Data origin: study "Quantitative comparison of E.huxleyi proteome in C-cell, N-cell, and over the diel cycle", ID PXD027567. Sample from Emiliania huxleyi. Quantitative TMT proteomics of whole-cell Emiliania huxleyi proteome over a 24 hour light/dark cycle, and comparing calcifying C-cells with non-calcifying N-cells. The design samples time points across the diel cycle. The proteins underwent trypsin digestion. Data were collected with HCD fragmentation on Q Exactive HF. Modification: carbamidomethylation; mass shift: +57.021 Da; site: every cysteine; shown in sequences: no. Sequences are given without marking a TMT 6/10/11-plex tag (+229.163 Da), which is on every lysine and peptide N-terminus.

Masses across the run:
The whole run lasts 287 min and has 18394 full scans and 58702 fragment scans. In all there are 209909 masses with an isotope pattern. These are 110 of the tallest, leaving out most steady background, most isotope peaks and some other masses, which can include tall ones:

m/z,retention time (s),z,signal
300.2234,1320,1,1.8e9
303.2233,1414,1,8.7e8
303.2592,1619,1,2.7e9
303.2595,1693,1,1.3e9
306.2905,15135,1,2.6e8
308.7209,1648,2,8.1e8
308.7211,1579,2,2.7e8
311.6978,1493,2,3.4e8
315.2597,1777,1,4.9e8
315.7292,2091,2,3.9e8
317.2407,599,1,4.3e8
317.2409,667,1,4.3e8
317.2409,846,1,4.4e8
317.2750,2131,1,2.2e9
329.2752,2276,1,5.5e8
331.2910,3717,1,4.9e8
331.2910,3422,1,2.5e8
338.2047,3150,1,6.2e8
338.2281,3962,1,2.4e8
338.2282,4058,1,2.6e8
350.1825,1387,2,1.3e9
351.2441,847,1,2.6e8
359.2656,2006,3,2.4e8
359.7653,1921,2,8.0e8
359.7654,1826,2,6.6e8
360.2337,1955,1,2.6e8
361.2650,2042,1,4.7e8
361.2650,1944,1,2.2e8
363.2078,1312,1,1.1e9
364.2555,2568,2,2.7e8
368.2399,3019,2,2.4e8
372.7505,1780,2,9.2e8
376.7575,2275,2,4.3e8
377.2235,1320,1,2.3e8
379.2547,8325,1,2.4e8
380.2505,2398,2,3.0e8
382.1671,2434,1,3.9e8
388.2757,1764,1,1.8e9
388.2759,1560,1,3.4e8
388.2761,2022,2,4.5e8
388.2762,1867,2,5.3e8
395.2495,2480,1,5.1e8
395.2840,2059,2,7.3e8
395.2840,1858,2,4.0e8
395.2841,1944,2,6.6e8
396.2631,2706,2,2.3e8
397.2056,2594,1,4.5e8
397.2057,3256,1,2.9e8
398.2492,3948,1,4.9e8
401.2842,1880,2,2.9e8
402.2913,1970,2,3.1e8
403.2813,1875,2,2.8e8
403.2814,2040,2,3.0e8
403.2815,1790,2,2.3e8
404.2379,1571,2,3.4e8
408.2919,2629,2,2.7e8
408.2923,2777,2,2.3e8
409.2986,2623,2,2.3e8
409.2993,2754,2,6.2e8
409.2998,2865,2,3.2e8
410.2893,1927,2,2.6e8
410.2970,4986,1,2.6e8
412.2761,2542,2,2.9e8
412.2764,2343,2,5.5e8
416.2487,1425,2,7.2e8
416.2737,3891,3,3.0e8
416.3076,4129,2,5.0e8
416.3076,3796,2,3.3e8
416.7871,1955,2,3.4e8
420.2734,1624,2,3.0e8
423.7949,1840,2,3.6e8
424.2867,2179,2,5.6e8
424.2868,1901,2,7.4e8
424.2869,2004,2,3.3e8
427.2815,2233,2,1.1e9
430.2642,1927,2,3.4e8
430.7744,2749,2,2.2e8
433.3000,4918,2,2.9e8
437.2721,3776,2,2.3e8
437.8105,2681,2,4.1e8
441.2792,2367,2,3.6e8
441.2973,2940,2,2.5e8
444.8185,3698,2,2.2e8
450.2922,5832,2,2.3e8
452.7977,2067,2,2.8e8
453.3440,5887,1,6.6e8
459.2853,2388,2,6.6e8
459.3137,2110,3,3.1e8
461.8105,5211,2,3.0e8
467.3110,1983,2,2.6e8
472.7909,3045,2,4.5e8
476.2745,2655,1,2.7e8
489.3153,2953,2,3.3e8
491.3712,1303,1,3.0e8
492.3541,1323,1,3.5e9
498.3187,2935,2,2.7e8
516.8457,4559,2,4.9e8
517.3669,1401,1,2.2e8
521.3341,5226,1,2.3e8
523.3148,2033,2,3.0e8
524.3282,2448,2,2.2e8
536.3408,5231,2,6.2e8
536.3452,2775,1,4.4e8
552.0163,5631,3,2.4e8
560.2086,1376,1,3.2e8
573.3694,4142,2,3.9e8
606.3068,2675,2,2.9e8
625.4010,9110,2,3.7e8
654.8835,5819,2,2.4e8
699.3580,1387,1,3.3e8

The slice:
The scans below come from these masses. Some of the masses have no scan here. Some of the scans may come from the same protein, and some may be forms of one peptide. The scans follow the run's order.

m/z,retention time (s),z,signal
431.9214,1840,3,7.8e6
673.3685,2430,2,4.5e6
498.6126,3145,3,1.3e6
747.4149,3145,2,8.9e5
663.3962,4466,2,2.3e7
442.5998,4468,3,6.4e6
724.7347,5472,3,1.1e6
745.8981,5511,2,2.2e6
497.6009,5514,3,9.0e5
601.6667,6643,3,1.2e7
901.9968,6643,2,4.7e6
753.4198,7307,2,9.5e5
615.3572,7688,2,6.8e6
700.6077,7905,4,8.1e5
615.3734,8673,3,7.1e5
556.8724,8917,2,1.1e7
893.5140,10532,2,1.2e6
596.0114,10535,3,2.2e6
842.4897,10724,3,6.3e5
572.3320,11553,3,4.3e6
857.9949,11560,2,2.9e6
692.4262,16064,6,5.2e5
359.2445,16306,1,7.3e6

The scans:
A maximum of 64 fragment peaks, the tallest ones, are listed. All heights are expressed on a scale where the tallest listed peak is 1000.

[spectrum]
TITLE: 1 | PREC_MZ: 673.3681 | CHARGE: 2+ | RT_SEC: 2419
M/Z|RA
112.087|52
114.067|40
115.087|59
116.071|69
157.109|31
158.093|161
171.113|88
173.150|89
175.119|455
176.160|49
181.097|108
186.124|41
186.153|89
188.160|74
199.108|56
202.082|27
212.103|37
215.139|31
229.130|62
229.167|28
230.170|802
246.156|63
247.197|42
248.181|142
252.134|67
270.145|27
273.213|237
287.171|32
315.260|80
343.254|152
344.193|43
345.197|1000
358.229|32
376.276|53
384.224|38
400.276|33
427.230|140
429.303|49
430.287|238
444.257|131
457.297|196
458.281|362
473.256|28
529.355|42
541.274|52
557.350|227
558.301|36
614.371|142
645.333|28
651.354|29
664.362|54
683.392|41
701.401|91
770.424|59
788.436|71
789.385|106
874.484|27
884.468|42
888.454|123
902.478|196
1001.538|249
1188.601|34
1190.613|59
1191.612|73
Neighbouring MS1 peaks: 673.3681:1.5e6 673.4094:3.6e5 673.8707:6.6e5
What it could be: {"DIVGSSNPTAR": 0.99}
Source protein: 60S ribosomal protein L27 (EHUX00137_LOCUS25029, A0A6V2SNI2)
Explained peaks: 345.197 b1, 230.170 cleaved tag, 175.119 y1, 458.281 b2, 1001.538 y10, 430.287 a2, 557.350 b3, 902.478 b7, 158.093 y1-NH3, 614.371 b4, 427.230 y4-NH3, 444.257 y4, 888.454 y9, 181.097 internal-PT-H2O, 789.385 y8, 701.401 b5, 171.113 internal-PT-CO, 788.436 b6, 252.134 internal-PTA-H2O, 246.156 y2, 229.130 y2-NH3, 770.424 b6-H2O, 199.108 internal-PT, 664.362 precursor-H2O++, 541.274 y5-NH3, 112.087 R-NH3 immonium, 529.355 a3, 884.468 b7-H2O, 683.392 b5-H2O, 212.103 internal-NP, 558.301 y5, 157.109 y1-H2O, 645.333 y6, 270.145 internal-PTA, 874.484 a7, 202.082 internal-SN

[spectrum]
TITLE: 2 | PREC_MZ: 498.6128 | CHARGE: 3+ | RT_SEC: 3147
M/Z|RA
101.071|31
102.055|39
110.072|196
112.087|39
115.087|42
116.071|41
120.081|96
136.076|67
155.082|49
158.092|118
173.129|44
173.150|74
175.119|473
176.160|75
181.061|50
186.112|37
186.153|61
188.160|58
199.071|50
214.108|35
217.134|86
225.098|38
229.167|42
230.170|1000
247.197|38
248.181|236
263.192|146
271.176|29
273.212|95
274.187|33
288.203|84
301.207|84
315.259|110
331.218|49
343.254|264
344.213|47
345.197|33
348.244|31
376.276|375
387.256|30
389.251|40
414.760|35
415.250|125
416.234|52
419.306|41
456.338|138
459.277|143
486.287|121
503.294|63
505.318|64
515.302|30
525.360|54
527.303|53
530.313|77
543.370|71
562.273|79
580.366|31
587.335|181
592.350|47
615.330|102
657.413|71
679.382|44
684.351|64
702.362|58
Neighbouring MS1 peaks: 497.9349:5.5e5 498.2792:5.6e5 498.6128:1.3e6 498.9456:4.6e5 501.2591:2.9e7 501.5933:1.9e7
What it could be: {"NAAESLSSEK": 0.99}
Source protein: PRA1 family protein (EHUX00137_LOCUS30194, A0A7S3WPE4)
Explained peaks: 230.170 cleaved tag, 376.276 y1, 587.335 a4, 415.250 b2, 486.287 b3, 615.330 b4, 505.318 y2, 684.351 b5-H2O, 702.362 b5, 592.350 y3, 344.213 b1, 679.382 y4, 102.055 E immonium, 387.256 a2

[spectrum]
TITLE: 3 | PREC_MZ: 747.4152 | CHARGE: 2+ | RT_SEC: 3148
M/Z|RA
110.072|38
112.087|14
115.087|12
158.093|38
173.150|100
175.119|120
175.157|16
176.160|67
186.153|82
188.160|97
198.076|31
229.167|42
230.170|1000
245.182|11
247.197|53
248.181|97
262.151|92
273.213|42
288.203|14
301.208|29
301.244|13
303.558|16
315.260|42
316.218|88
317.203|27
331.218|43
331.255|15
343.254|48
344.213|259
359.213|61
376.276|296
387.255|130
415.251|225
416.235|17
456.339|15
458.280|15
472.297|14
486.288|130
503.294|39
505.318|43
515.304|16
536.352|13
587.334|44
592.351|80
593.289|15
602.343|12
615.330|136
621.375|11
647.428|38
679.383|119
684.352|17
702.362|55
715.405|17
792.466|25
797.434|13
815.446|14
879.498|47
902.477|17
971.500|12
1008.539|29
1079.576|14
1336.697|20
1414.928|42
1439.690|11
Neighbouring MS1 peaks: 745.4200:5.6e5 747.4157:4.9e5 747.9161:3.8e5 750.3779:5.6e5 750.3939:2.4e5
The same neutral mass as scan 2, in a different charge state and at about the same time. The peaks in common include that scan's b2, b3, b4, b5, y1, y2, y3 and y4.
What it could be: {"NAAESLSSEK": 0.99}
Source protein: PRA1 family protein (EHUX00137_LOCUS30194, A0A7S3WPE4)
Explained peaks: 230.170 cleaved tag, 376.276 y1, 344.213 b1, 415.251 b2, 615.330 b4, 387.255 a2, 486.288 b3, 679.383 y4, 316.218 a1, 592.351 y3, 702.362 b5, 879.498 y6, 587.334 a4, 505.318 y2, 1008.539 y7, 792.466 y5, 684.352 b5-H2O, 902.477 b7, 815.446 b6, 1079.576 y8, 797.434 b6-H2O, 971.500 b8-H2O

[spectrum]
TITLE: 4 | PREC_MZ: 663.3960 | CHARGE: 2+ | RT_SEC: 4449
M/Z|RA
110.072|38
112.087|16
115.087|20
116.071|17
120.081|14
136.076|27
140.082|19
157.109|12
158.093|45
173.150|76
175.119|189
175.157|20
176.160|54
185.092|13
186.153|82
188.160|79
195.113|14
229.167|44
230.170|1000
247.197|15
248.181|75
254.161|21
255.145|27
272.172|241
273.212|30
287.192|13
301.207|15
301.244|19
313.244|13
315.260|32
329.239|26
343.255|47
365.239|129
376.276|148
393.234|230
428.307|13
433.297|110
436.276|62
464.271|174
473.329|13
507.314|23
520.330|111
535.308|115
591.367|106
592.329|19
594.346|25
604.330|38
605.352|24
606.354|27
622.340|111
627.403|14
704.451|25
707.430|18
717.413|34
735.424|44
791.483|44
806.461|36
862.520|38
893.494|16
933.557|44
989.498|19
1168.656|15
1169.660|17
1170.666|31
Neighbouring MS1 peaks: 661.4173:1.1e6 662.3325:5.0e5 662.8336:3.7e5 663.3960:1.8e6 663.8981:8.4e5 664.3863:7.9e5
What it could be: {"YAASLASGK": 0.99}
Source protein: 60S ribosomal protein L27 (EHUX00137_LOCUS25029, A0A6V2SNI2)
Explained peaks: 230.170 cleaved tag, 393.234 b1, 464.271 b2, 376.276 y1, 365.239 a1, 535.308 b3, 622.340 b4, 520.330 y3, 433.297 y2, 591.367 y4, 436.276 a2, 933.557 y8, 735.424 b5, 791.483 y6, 862.520 y7, 604.330 b4-H2O, 806.461 b6, 717.413 b5-H2O, 136.076 Y immonium, 594.346 a4, 704.451 y5, 507.314 a3, 707.430 a5, 893.494 b7

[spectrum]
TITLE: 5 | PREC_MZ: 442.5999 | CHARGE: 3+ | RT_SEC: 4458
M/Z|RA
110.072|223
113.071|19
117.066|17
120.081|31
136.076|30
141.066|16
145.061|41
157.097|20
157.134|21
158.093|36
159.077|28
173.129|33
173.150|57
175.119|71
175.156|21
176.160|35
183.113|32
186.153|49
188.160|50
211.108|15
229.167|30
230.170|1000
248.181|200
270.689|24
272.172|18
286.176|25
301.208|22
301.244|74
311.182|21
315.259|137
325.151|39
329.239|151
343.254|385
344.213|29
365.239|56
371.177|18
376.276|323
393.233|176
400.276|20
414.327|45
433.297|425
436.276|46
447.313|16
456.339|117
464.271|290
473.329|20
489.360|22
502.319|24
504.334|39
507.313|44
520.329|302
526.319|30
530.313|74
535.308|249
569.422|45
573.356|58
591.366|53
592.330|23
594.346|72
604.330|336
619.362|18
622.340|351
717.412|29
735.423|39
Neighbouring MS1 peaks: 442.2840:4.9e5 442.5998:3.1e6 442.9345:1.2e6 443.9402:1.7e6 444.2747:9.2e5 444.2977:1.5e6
The same neutral mass as scan 4, at another charge and at about the same time. Recurring here: that scan's b2, b3, b4, b5, y1, y2, y3 and y4.
What it could be: {"YAASLASGK": 0.99}
Source protein: 60S ribosomal protein L27 (EHUX00137_LOCUS25029, A0A6V2SNI2)
Explained peaks: 230.170 cleaved tag, 433.297 y2, 622.340 b4, 604.330 b4-H2O, 376.276 y1, 520.329 y3, 464.271 b2, 535.308 b3, 393.233 b1, 594.346 a4, 573.356 y4-H2O, 365.239 a1, 591.366 y4, 436.276 a2, 507.313 a3, 145.061 internal-SG, 735.423 b5, 136.076 Y immonium, 717.412 b5-H2O, 344.213 y5-NH3++, 159.077 internal-AS, 502.319 y3-H2O, 117.066 internal-SG-CO, 141.066 internal-AS-H2O

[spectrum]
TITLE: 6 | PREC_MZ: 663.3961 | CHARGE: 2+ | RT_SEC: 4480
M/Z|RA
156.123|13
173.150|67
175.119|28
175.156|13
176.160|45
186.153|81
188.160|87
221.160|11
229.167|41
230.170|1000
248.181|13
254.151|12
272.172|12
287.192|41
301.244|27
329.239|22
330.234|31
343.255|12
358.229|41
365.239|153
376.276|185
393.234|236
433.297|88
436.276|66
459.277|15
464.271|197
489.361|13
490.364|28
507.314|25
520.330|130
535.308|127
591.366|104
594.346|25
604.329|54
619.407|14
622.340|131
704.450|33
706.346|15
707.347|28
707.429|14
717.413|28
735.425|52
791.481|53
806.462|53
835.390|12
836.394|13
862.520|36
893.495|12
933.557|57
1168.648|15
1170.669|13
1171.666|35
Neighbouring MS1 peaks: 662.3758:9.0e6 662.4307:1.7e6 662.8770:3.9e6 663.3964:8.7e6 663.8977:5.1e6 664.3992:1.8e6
Same precursor as scan 4. Shared peaks include that scan's y1, y2, y3, y4, y5, y6, y7 and y8.
What it could be: {"YAASLASGK": 0.99}
Source protein: 60S ribosomal protein L27 (EHUX00137_LOCUS25029, A0A6V2SNI2)
Explained peaks: 230.170 cleaved tag, 393.234 b1, 464.271 b2, 376.276 y1, 365.239 a1, 622.340 b4, 520.330 y3, 535.308 b3, 591.366 y4, 433.297 y2, 436.276 a2, 933.557 y8, 604.329 b4-H2O, 791.481 y6, 806.462 b6, 735.425 b5, 862.520 y7, 704.450 y5, 717.413 b5-H2O, 507.314 a3, 594.346 a4, 707.429 a5, 893.495 b7

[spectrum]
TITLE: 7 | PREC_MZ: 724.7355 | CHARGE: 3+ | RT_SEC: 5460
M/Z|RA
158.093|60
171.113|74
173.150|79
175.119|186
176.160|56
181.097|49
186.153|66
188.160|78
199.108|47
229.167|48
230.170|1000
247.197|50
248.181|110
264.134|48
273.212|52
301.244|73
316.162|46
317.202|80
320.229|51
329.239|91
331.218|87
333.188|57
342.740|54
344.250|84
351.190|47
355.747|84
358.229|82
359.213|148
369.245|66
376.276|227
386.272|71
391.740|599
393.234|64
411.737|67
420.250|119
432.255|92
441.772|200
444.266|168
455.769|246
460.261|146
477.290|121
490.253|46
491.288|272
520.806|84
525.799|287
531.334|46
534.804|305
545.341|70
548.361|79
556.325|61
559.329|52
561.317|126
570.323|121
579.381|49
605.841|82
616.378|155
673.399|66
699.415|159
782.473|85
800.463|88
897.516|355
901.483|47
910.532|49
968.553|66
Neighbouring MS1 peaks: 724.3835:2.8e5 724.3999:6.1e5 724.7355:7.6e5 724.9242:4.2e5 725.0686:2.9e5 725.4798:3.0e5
What it could be: {"RPLADGAASAAPTM(+15.99)AIVSAR at M+1": 0.98}
Source protein: aspartate kinase (EMIHUDRAFT_236897, R1EHM6)
Explained peaks: 230.170 cleaved tag, 391.740 b5++, 897.516 y9-CH4SO, 534.804 b9++, 525.799 b9-H2O++, 491.288 b8++, 455.769 b7++, 175.119 y1, 699.415 y7-CH4SO, 616.378 y6, 561.317 b10-H2O++, 570.323 b10++, 420.250 b6++, 432.255 y4, 800.463 y8-CH4SO, 782.473 b5, 605.841 b11++, 386.272 b1, 545.341 y5, 411.737 b6-NH3++, 968.553 y10-CH4SO, 158.093 y1-NH3, 333.188 y3, 579.381 b3-NH3, 910.532 b7, 316.162 y3-NH3

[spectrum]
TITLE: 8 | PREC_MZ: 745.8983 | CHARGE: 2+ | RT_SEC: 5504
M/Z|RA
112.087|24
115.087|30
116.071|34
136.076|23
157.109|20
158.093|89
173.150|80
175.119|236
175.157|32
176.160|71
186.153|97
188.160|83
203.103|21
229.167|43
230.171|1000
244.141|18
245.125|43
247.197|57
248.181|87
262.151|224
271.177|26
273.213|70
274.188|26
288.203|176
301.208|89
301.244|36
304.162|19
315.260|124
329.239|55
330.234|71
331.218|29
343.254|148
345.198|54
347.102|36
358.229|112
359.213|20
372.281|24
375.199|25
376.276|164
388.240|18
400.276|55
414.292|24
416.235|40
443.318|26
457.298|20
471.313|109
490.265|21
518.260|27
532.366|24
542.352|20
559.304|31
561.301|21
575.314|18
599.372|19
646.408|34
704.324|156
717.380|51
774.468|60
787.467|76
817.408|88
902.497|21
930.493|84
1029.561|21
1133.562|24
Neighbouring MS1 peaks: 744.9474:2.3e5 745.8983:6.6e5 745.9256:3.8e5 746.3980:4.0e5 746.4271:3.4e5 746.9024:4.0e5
What it could be: {"QCADLLVAESR": 0.99}
Source protein: aspartate kinase (EMIHUDRAFT_236897, R1EHM6)
Explained peaks: 230.171 cleaved tag, 175.119 y1, 262.151 y2, 704.324 b4, 358.229 b1, 158.093 y1-NH3, 817.408 b5, 930.493 b6, 787.467 y7, 330.234 a1, 245.125 y2-NH3, 347.102 internal-CAD, 518.260 b2, 1133.562 y10, 112.087 R-NH3 immonium, 561.301 y5, 902.497 y8, 490.265 a2, 1029.561 b7, 157.109 y1-H2O, 244.141 y2-H2O

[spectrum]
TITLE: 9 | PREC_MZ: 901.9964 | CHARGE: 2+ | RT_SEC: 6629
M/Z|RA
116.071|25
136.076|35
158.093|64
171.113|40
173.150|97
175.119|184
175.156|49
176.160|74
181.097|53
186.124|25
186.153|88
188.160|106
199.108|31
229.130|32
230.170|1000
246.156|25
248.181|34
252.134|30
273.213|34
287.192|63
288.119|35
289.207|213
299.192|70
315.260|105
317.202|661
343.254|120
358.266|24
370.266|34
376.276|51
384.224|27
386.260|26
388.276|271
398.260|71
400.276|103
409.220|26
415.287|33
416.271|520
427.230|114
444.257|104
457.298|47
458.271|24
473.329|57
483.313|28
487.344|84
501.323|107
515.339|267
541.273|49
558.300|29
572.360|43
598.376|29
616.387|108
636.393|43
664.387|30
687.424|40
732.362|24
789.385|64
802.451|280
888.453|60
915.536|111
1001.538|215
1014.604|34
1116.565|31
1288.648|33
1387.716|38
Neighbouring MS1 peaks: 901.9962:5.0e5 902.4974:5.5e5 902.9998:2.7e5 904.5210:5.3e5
Against scan 1, this peptide measures about 457.26 Da heavier. Recurring here: scan 1's y1, y2, y4, y5, y8, y9 and y10. Shifted by that mass: that scan's b1 to 802.451 (b6 here), b2 to 915.536 (b7 here), b3 to 1014.604 (b8 here).
What it could be: {"SVVTADIVGSSNPTAR": 0.99}
Source protein: 60S ribosomal protein L27 (EHUX00137_LOCUS25029, A0A6V2SNI2)
Explained peaks: 230.170 cleaved tag, 317.202 b1, 416.271 b2, 802.451 b6, 388.276 a2, 515.339 b3, 1001.538 y10, 289.207 a1, 175.119 y1, 427.230 y4-NH3, 915.536 b7, 616.387 b4, 444.257 y4, 487.344 a3, 398.260 b2-H2O, 789.385 y8, 158.093 y1-NH3, 888.453 y9, 181.097 internal-PT-H2O, 541.273 y5-NH3, 171.113 internal-PT-CO, 687.424 b5, 1387.716 y14, 288.119 internal-TAD, 1014.604 b8, 1288.648 y13, 229.130 y2-NH3, 1116.565 y11, 199.108 internal-PT, 558.300 y5, 598.376 b4-H2O, 246.156 y2, 732.362 y7

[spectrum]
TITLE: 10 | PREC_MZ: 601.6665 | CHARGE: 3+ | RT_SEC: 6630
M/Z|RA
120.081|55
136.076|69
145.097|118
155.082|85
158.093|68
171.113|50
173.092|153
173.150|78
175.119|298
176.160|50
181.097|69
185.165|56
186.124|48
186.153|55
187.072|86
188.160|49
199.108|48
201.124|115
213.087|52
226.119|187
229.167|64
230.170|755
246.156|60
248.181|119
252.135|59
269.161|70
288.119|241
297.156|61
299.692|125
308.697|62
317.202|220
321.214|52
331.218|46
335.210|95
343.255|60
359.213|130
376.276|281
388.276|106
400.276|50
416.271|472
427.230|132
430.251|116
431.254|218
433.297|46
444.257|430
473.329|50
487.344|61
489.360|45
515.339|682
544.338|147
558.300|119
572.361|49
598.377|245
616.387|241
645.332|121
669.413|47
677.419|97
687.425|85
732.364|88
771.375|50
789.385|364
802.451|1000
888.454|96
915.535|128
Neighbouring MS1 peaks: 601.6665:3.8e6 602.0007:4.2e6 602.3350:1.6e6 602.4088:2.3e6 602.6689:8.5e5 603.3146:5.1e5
Same neutral mass as scan 9, in a different charge state and at about the same time. The peaks in common include scan 9's b7, y1, y2, y4, y5, y7, y8 and y9.
What it could be: {"SVVTADIVGSSNPTAR": 0.99}
Source protein: 60S ribosomal protein L27 (EHUX00137_LOCUS25029, A0A6V2SNI2)
Explained peaks: 802.451 b6, 230.170 cleaved tag, 515.339 b3, 416.271 b2, 444.257 y4, 789.385 y8, 175.119 y1, 598.377 b4-H2O, 616.387 b4, 288.119 internal-TAD, 317.202 b1, 173.092 internal-TA, 427.230 y4-NH3, 915.535 b7, 645.332 y6, 558.300 y5, 145.097 internal-TA-CO, 201.124 internal-VT, 388.276 a2, 888.454 y9, 732.364 y7, 187.072 internal-AD, 687.425 b5, 155.082 internal-TA-H2O, 181.097 internal-PT-H2O, 158.093 y1-NH3, 487.344 a3, 246.156 y2, 771.375 y8-H2O, 171.113 internal-PT-CO, 199.108 internal-PT, 669.413 b5-H2O

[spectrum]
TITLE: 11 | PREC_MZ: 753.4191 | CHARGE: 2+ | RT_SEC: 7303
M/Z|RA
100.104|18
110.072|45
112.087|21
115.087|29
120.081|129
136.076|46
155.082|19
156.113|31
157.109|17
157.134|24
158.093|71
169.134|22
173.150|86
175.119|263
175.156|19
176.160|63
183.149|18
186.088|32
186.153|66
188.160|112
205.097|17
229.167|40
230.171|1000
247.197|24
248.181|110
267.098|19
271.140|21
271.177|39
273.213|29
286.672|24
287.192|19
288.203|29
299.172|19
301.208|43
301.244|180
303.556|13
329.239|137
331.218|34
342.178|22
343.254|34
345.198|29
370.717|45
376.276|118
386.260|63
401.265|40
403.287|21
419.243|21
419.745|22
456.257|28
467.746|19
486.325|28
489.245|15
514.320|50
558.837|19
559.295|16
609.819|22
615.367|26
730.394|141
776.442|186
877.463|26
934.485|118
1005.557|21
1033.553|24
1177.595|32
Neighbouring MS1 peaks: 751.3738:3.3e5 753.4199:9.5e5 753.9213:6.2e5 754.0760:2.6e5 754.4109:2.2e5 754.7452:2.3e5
What it could be: {"VGQTDFGVNAIR": 0.99}
Source protein: Uncharacterized protein (EMIHUDRAFT_237289, R1ESV3)
Explained peaks: 230.171 cleaved tag, 175.119 y1, 776.442 y7, 301.244 a1, 730.394 b5, 329.239 b1, 120.081 F immonium, 934.485 b7, 158.093 y1-NH3, 386.260 b2, 514.320 b3, 271.177 y2-NH3, 1177.595 y11, 288.203 y2, 456.257 y4-NH3, 486.325 a3, 615.367 b4, 877.463 b6, 1033.553 b8, 342.178 internal-GVNA, 271.140 internal-GVN, 1005.557 a8, 112.087 R-NH3 immonium, 299.172 internal-NAI, 157.109 y1-H2O

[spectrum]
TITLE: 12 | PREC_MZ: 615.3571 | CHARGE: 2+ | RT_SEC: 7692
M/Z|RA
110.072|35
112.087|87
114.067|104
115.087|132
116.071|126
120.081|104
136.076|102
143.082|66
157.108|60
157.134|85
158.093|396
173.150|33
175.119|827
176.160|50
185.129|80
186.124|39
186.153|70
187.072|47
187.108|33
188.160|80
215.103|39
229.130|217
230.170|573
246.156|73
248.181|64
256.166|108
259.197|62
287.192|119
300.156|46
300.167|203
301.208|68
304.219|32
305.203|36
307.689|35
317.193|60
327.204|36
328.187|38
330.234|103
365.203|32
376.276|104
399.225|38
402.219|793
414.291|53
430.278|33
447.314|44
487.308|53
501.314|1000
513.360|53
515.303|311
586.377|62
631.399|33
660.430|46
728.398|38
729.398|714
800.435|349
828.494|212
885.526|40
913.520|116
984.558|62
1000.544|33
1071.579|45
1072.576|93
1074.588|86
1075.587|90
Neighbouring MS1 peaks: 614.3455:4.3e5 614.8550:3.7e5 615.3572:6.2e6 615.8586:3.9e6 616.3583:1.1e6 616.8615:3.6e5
What it could be: {"GDLVDAIAAR": 0.99}
Source protein: DNA-binding protein HU (EMIHUDRAFT_67066, R1BRU6)
Explained peaks: 501.314 y5, 175.119 y1, 402.219 b2, 729.398 b5, 230.170 cleaved tag, 158.093 y1-NH3, 800.435 b6, 515.303 b3, 229.130 y2-NH3, 828.494 y8, 300.167 y3-NH3, 115.087 internal-AA-CO, 287.192 b1, 913.520 b7, 256.166 internal-AIA, 112.087 R-NH3 immonium, 157.134 internal-AI-CO, 185.129 internal-AI, 246.156 y2, 143.082 internal-AA, 984.558 b8, 259.197 a1, 317.193 y3, 157.108 y1-H2O, 487.308 a3, 187.072 internal-DA, 300.156 internal-DAI, 885.526 a7, 215.103 internal-VD, 328.187 internal-DLV, 399.225 internal-LVDA, 327.204 internal-AIAA, 430.278 y4, 187.108 internal-VD-CO

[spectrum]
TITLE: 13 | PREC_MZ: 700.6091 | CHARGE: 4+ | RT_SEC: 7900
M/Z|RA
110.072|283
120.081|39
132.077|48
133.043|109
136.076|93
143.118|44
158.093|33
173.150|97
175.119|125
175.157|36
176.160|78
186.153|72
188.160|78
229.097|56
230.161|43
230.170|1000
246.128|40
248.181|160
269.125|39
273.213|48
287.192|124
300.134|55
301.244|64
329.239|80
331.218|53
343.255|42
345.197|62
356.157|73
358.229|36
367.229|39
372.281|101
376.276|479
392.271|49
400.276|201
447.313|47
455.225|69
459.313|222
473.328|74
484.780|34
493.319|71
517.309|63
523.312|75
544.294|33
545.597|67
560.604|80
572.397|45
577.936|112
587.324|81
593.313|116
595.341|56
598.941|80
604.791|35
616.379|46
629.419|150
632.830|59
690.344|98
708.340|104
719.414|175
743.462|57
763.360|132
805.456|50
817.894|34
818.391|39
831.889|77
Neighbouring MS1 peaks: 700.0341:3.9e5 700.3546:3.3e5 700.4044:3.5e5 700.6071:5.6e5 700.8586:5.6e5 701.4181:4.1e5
What it could be: {"TFDDGTADRPYGHCLVAGIM(+15.99)K at M+1": 0.85, "other": 0.15}
Source protein: 60S ribosomal protein L27 (EHUX00137_LOCUS25029, A0A6V2SNI2)
Explained peaks: 230.170 cleaved tag, 376.276 y1, 110.072 H immonium, 459.313 y2-CH4SO, 629.419 y4-CH4SO, 763.360 b12++, 593.313 b3, 133.043 C(cam) immonium, 708.340 b4, 136.076 Y immonium, 831.889 b13++, 523.312 y2, 331.218 b1, 572.397 y3-CH4SO, 120.081 F immonium, 604.791 b9++

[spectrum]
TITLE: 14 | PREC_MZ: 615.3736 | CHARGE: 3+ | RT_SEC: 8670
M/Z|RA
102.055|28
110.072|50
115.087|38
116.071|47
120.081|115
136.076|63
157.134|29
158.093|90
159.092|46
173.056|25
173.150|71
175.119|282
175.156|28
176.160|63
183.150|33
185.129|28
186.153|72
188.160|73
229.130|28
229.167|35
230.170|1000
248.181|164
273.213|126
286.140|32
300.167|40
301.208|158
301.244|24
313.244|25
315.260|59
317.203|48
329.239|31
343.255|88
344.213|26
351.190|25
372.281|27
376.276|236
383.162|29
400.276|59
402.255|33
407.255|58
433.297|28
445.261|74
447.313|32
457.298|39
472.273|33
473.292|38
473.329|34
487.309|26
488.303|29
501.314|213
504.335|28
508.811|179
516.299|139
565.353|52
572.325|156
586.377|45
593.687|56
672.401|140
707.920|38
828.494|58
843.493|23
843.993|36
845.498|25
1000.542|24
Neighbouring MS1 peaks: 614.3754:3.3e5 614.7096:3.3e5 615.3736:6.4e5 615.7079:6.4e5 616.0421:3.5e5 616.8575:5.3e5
Against scan 12, this peptide measures about 614.40 Da heavier. Recurring here: scan 12's y1, y5 and y8.
What it could be: {"AVSKGDLVDAIAAR": 0.99}
Source protein: DNA-binding protein HU (EMIHUDRAFT_67066, R1BRU6)
Explained peaks: 230.170 cleaved tag, 175.119 y1, 501.314 y5, 508.811 b6++, 301.208 b1, 672.401 b9++, 273.213 a1, 158.093 y1-NH3, 400.276 b2, 828.494 y8, 565.353 b7++, 300.167 y3-NH3, 707.920 b10++, 286.140 internal-GDL, 229.130 y2-NH3, 372.281 a2, 487.309 b3, 1000.542 y10

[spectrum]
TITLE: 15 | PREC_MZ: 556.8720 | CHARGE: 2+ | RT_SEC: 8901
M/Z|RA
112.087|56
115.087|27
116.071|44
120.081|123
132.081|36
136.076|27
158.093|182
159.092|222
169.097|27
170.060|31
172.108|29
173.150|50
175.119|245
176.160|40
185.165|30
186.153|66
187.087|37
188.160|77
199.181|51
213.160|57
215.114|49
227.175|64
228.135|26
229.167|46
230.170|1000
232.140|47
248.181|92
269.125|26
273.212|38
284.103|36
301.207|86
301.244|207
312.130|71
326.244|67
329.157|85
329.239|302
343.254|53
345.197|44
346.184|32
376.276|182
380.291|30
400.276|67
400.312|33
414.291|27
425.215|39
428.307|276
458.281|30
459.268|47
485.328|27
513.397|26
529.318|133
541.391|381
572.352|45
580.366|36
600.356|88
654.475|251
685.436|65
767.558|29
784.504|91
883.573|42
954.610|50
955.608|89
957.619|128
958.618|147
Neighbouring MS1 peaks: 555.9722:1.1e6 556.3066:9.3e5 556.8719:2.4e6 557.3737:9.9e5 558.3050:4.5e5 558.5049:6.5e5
What it could be: {"VVLLLNGR": 0.99}
Source protein: 60S ribosomal protein L27 (EHUX00137_LOCUS25029, A0A6V2SNI2)
Explained peaks: 230.170 cleaved tag, 541.391 b3, 329.239 b1, 428.307 b2, 654.475 b4, 175.119 y1, 301.244 a1, 158.093 y1-NH3, 784.504 y7, 329.157 y3-NH3, 326.244 internal-VLL, 685.436 y6, 112.087 R-NH3 immonium, 215.114 y2-NH3, 232.140 y2, 459.268 y4, 572.352 y5, 400.312 a2, 346.184 y3, 767.558 b5, 513.397 a3

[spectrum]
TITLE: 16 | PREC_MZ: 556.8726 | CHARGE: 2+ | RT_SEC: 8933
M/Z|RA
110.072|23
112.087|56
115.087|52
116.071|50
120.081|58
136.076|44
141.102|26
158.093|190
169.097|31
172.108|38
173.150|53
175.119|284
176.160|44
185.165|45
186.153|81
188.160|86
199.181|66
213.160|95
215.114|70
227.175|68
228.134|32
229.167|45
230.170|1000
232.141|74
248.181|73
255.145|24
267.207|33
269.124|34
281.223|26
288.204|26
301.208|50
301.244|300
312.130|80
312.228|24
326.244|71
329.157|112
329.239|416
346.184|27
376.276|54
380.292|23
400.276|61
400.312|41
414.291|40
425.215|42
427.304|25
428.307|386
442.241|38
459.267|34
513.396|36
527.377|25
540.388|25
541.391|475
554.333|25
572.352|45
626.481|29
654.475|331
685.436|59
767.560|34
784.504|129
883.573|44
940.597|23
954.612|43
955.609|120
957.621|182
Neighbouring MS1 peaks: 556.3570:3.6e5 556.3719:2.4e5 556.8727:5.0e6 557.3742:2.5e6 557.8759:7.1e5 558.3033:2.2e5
The same precursor as scan 15. Recurring here: that scan's b5, y1, y2, y3, y4, y5, y6 and y7.
What it could be: {"VVLLLNGR": 0.99}
Source protein: 60S ribosomal protein L27 (EHUX00137_LOCUS25029, A0A6V2SNI2)
Explained peaks: 230.170 cleaved tag, 541.391 b3, 329.239 b1, 428.307 b2, 654.475 b4, 301.244 a1, 175.119 y1, 158.093 y1-NH3, 784.504 y7, 329.157 y3-NH3, 213.160 internal-VL, 232.141 y2, 326.244 internal-VLL, 215.114 y2-NH3, 227.175 internal-LL, 199.181 internal-LL-CO, 685.436 y6, 112.087 R-NH3 immonium, 572.352 y5, 185.165 internal-VL-CO, 400.312 a2, 442.241 y4-NH3, 513.396 a3, 767.560 b5, 459.267 y4, 228.134 internal-LN, 626.481 a4, 346.184 y3

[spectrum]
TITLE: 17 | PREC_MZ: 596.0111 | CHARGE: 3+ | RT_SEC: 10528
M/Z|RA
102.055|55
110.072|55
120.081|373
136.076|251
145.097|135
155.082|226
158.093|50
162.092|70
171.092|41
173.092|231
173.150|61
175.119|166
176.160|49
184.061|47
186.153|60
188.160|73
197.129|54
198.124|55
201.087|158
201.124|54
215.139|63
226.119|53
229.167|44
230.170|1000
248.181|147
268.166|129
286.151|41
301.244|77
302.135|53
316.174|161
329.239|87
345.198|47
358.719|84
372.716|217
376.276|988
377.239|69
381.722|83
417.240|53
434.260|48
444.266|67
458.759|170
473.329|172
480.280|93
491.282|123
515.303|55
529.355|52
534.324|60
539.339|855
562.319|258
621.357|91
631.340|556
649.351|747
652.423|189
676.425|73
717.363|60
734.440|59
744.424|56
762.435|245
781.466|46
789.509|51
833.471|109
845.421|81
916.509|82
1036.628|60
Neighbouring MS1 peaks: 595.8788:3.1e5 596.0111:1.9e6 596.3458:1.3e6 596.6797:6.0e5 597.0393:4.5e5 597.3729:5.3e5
What it could be: {"FGGASLATAELYK": 0.99}
Source protein: aspartate kinase (EMIHUDRAFT_236897, R1EHM6)
Explained peaks: 230.170 cleaved tag, 376.276 y1, 539.339 y2, 649.351 b5, 631.340 b5-H2O, 120.081 F immonium, 562.319 b4, 136.076 Y immonium, 762.435 b6, 173.092 internal-AT, 155.082 internal-AT-H2O, 652.423 y3, 201.087 internal-AE, 145.097 internal-AT-CO, 491.282 b3, 833.471 b7, 621.357 a5, 916.509 b8-H2O, 377.239 b1, 534.324 a4, 734.440 a6, 744.424 b6-H2O, 102.055 E immonium, 201.124 internal-SL, 302.135 internal-TAE, 434.260 b2, 781.466 y4

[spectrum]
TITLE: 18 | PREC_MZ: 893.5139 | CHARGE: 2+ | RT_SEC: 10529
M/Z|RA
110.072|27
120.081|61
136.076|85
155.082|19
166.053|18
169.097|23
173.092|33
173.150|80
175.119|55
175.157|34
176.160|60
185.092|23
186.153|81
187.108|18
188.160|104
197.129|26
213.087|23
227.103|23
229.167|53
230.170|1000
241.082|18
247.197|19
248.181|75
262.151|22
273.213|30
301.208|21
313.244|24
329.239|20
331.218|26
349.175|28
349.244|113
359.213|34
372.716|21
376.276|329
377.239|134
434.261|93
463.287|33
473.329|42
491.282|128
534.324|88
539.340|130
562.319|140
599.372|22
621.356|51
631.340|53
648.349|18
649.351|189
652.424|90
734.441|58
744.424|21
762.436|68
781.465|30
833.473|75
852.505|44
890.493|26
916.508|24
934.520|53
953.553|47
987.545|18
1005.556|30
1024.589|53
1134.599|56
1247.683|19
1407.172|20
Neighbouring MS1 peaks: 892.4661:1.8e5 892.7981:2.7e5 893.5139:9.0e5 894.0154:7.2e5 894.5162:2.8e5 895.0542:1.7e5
The same neutral mass as scan 17, in a different charge state and at about the same time. Recurring here: scan 17's b4, b5, b6, b7, y1, y2, y3 and y4.
What it could be: {"FGGASLATAELYK": 0.99}
Source protein: aspartate kinase (EMIHUDRAFT_236897, R1EHM6)
Explained peaks: 230.170 cleaved tag, 376.276 y1, 649.351 b5, 562.319 b4, 377.239 b1, 539.340 y2, 491.282 b3, 349.244 a1, 434.261 b2, 652.424 y3, 534.324 a4, 136.076 Y immonium, 833.473 b7, 762.436 b6, 120.081 F immonium, 734.441 a6, 1134.599 b10, 1024.589 y7, 631.340 b5-H2O, 934.520 b8, 621.356 a5, 953.553 y6, 852.505 y5, 463.287 a3, 173.092 internal-AT, 781.465 y4, 1005.556 b9, 916.508 b8-H2O, 744.424 b6-H2O, 155.082 internal-AT-H2O, 1247.683 b11, 987.545 b9-H2O

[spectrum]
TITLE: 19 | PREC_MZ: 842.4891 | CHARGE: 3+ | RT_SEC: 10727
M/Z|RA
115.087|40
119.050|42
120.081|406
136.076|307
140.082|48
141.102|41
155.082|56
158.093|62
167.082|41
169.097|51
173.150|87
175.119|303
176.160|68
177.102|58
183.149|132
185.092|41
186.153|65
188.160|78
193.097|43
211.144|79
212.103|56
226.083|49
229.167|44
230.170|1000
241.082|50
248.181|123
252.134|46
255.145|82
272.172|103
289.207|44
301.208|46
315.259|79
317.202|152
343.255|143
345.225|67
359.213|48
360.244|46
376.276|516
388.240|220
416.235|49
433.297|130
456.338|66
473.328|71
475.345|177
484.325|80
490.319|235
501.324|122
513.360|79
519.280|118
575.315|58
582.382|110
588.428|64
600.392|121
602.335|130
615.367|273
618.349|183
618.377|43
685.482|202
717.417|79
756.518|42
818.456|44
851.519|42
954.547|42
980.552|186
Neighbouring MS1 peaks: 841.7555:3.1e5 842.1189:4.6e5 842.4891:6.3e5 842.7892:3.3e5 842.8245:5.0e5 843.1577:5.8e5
What it could be: {"SALNPLEFSKPAQAEVLPR": 0.98}
Source protein: PRA1 family protein (EHUX00137_LOCUS30194, A0A7S3WPE4)
Explained peaks: 230.170 cleaved tag, 120.081 F immonium, 175.119 y1, 615.367 b4, 388.240 b2, 980.552 y9, 317.202 b1, 501.324 b3, 272.172 y2, 255.145 y2-NH3, 484.325 y4, 473.328 a3, 158.093 y1-NH3, 360.244 a2, 289.207 a1, 954.547 b7

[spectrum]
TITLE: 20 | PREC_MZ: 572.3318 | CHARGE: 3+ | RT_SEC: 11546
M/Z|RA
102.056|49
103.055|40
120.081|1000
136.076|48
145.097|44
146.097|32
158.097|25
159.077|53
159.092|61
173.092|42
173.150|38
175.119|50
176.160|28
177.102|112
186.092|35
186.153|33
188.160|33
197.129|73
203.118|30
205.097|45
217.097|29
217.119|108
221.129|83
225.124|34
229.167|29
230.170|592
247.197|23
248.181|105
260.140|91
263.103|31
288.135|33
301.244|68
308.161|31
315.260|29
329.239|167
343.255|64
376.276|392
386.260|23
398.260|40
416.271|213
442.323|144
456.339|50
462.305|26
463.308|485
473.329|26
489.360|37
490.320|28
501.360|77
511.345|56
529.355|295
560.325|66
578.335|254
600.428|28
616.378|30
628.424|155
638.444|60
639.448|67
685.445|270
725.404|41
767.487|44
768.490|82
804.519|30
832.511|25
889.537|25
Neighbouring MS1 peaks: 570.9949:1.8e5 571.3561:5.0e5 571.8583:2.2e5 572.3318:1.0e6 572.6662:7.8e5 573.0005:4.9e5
What it could be: {"VSLVGFGTFDSK": 0.99}
Source protein: DNA-binding protein HU (EMIHUDRAFT_67066, R1BRU6)
Explained peaks: 120.081 F immonium, 230.170 cleaved tag, 463.308 y2, 376.276 y1, 529.355 b3, 685.445 b5, 578.335 y3, 416.271 b2, 329.239 b1, 628.424 b4, 177.102 internal-GF-CO, 501.360 a3, 301.244 a1, 560.325 y3-H2O, 511.345 b3-H2O, 159.077 internal-GT, 205.097 internal-GF, 725.404 y4, 398.260 b2-H2O, 263.103 internal-FD, 804.519 a6, 600.428 a4, 889.537 b7, 832.511 b6

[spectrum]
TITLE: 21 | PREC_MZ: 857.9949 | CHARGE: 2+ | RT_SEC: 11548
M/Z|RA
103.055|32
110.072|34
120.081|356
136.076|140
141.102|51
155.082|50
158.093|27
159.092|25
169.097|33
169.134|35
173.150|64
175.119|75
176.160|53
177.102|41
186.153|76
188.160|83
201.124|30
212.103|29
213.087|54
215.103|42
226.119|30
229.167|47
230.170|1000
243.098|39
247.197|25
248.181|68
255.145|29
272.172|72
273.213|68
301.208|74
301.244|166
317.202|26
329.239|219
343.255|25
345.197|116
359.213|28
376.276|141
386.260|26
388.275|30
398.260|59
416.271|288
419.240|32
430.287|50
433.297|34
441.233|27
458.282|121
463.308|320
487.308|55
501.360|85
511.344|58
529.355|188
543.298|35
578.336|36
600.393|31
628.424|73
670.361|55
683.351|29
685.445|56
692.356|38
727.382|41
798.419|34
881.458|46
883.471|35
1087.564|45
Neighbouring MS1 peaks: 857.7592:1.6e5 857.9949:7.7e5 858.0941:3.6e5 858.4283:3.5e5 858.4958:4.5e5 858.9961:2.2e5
Same neutral mass as scan 20, in a different charge state and at about the same time. Shared peaks include scan 20's b1, b2, b3, b4, b5, y1, y2 and y3.
What it could be: {"VSLVGFGTFDSK": 0.99}
Source protein: DNA-binding protein HU (EMIHUDRAFT_67066, R1BRU6)
Explained peaks: 230.170 cleaved tag, 120.081 F immonium, 463.308 y2, 416.271 b2, 329.239 b1, 529.355 b3, 301.244 a1, 376.276 y1, 501.360 a3, 628.424 b4, 398.260 b2-H2O, 511.344 b3-H2O, 685.445 b5, 1087.564 y8, 578.336 y3, 883.471 y6, 388.275 a2

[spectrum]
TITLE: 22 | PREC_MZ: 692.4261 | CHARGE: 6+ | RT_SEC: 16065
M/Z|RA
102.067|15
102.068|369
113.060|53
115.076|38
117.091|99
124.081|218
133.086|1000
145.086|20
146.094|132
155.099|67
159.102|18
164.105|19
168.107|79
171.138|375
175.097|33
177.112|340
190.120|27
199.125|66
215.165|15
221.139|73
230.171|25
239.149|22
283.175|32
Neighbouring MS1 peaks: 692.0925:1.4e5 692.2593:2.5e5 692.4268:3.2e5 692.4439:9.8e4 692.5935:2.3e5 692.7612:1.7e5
What it could be: no reliable match

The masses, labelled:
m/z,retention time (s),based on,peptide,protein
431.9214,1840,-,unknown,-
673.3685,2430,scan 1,DIVGSSNPTAR,60S ribosomal protein L27 (A0A6V2SNI2)
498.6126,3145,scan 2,NAAESLSSEK,PRA1 family protein (A0A7S3WPE4)
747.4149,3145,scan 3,NAAESLSSEK,PRA1 family protein (A0A7S3WPE4)
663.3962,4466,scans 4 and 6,YAASLASGK,60S ribosomal protein L27 (A0A6V2SNI2)
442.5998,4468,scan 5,YAASLASGK,60S ribosomal protein L27 (A0A6V2SNI2)
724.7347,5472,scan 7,RPLADGAASAAPTM(+15.99)AIVSAR at M+1,aspartate kinase (R1EHM6)
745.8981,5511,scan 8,QCADLLVAESR,aspartate kinase (R1EHM6)
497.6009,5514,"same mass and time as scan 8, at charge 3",QCADLLVAESR,aspartate kinase (R1EHM6)
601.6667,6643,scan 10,SVVTADIVGSSNPTAR,60S ribosomal protein L27 (A0A6V2SNI2)
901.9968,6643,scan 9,SVVTADIVGSSNPTAR,60S ribosomal protein L27 (A0A6V2SNI2)
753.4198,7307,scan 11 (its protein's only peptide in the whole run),VGQTDFGVNAIR,Uncharacterized protein (R1ESV3) (rests on one peptide)
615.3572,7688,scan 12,GDLVDAIAAR,DNA-binding protein HU (R1BRU6)
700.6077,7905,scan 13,TFDDGTADRPYGHCLVAGIM(+15.99)K at M+1,60S ribosomal protein L27 (A0A6V2SNI2)
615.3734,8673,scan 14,AVSKGDLVDAIAAR,DNA-binding protein HU (R1BRU6)
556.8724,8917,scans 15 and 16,VVLLLNGR,60S ribosomal protein L27 (A0A6V2SNI2)
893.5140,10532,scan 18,FGGASLATAELYK,aspartate kinase (R1EHM6)
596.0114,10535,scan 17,FGGASLATAELYK,aspartate kinase (R1EHM6)
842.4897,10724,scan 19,SALNPLEFSKPAQAEVLPR,PRA1 family protein (A0A7S3WPE4)
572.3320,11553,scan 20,VSLVGFGTFDSK,DNA-binding protein HU (R1BRU6)
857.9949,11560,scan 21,VSLVGFGTFDSK,DNA-binding protein HU (R1BRU6)
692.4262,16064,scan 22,unknown,-
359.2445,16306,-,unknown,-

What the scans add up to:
- Scans 1, 4, 5, 6, 9, 10, 13, 15 and 16: 5 peptides of 60S ribosomal protein L27 (EHUX00137_LOCUS25029, A0A6V2SNI2). These scans cover residues 104-111, 122-142, 187-202 and 217-225 of its 235 residues.
- Scans 2, 3 and 19: 2 peptides of PRA1 family protein (EHUX00137_LOCUS30194, A0A7S3WPE4). These scans cover residues 53-62 and 72-90 of its 288 residues.
- Scans 7, 8, 17 and 18: 3 peptides of aspartate kinase (EMIHUDRAFT_236897, R1EHM6). These scans cover residues 75-118 of its 285 residues.
- Scans 12, 14, 20 and 21: 3 peptides of DNA-binding protein HU (EMIHUDRAFT_67066, R1BRU6). These scans cover residues 2-15 and 43-54 of its 88 residues.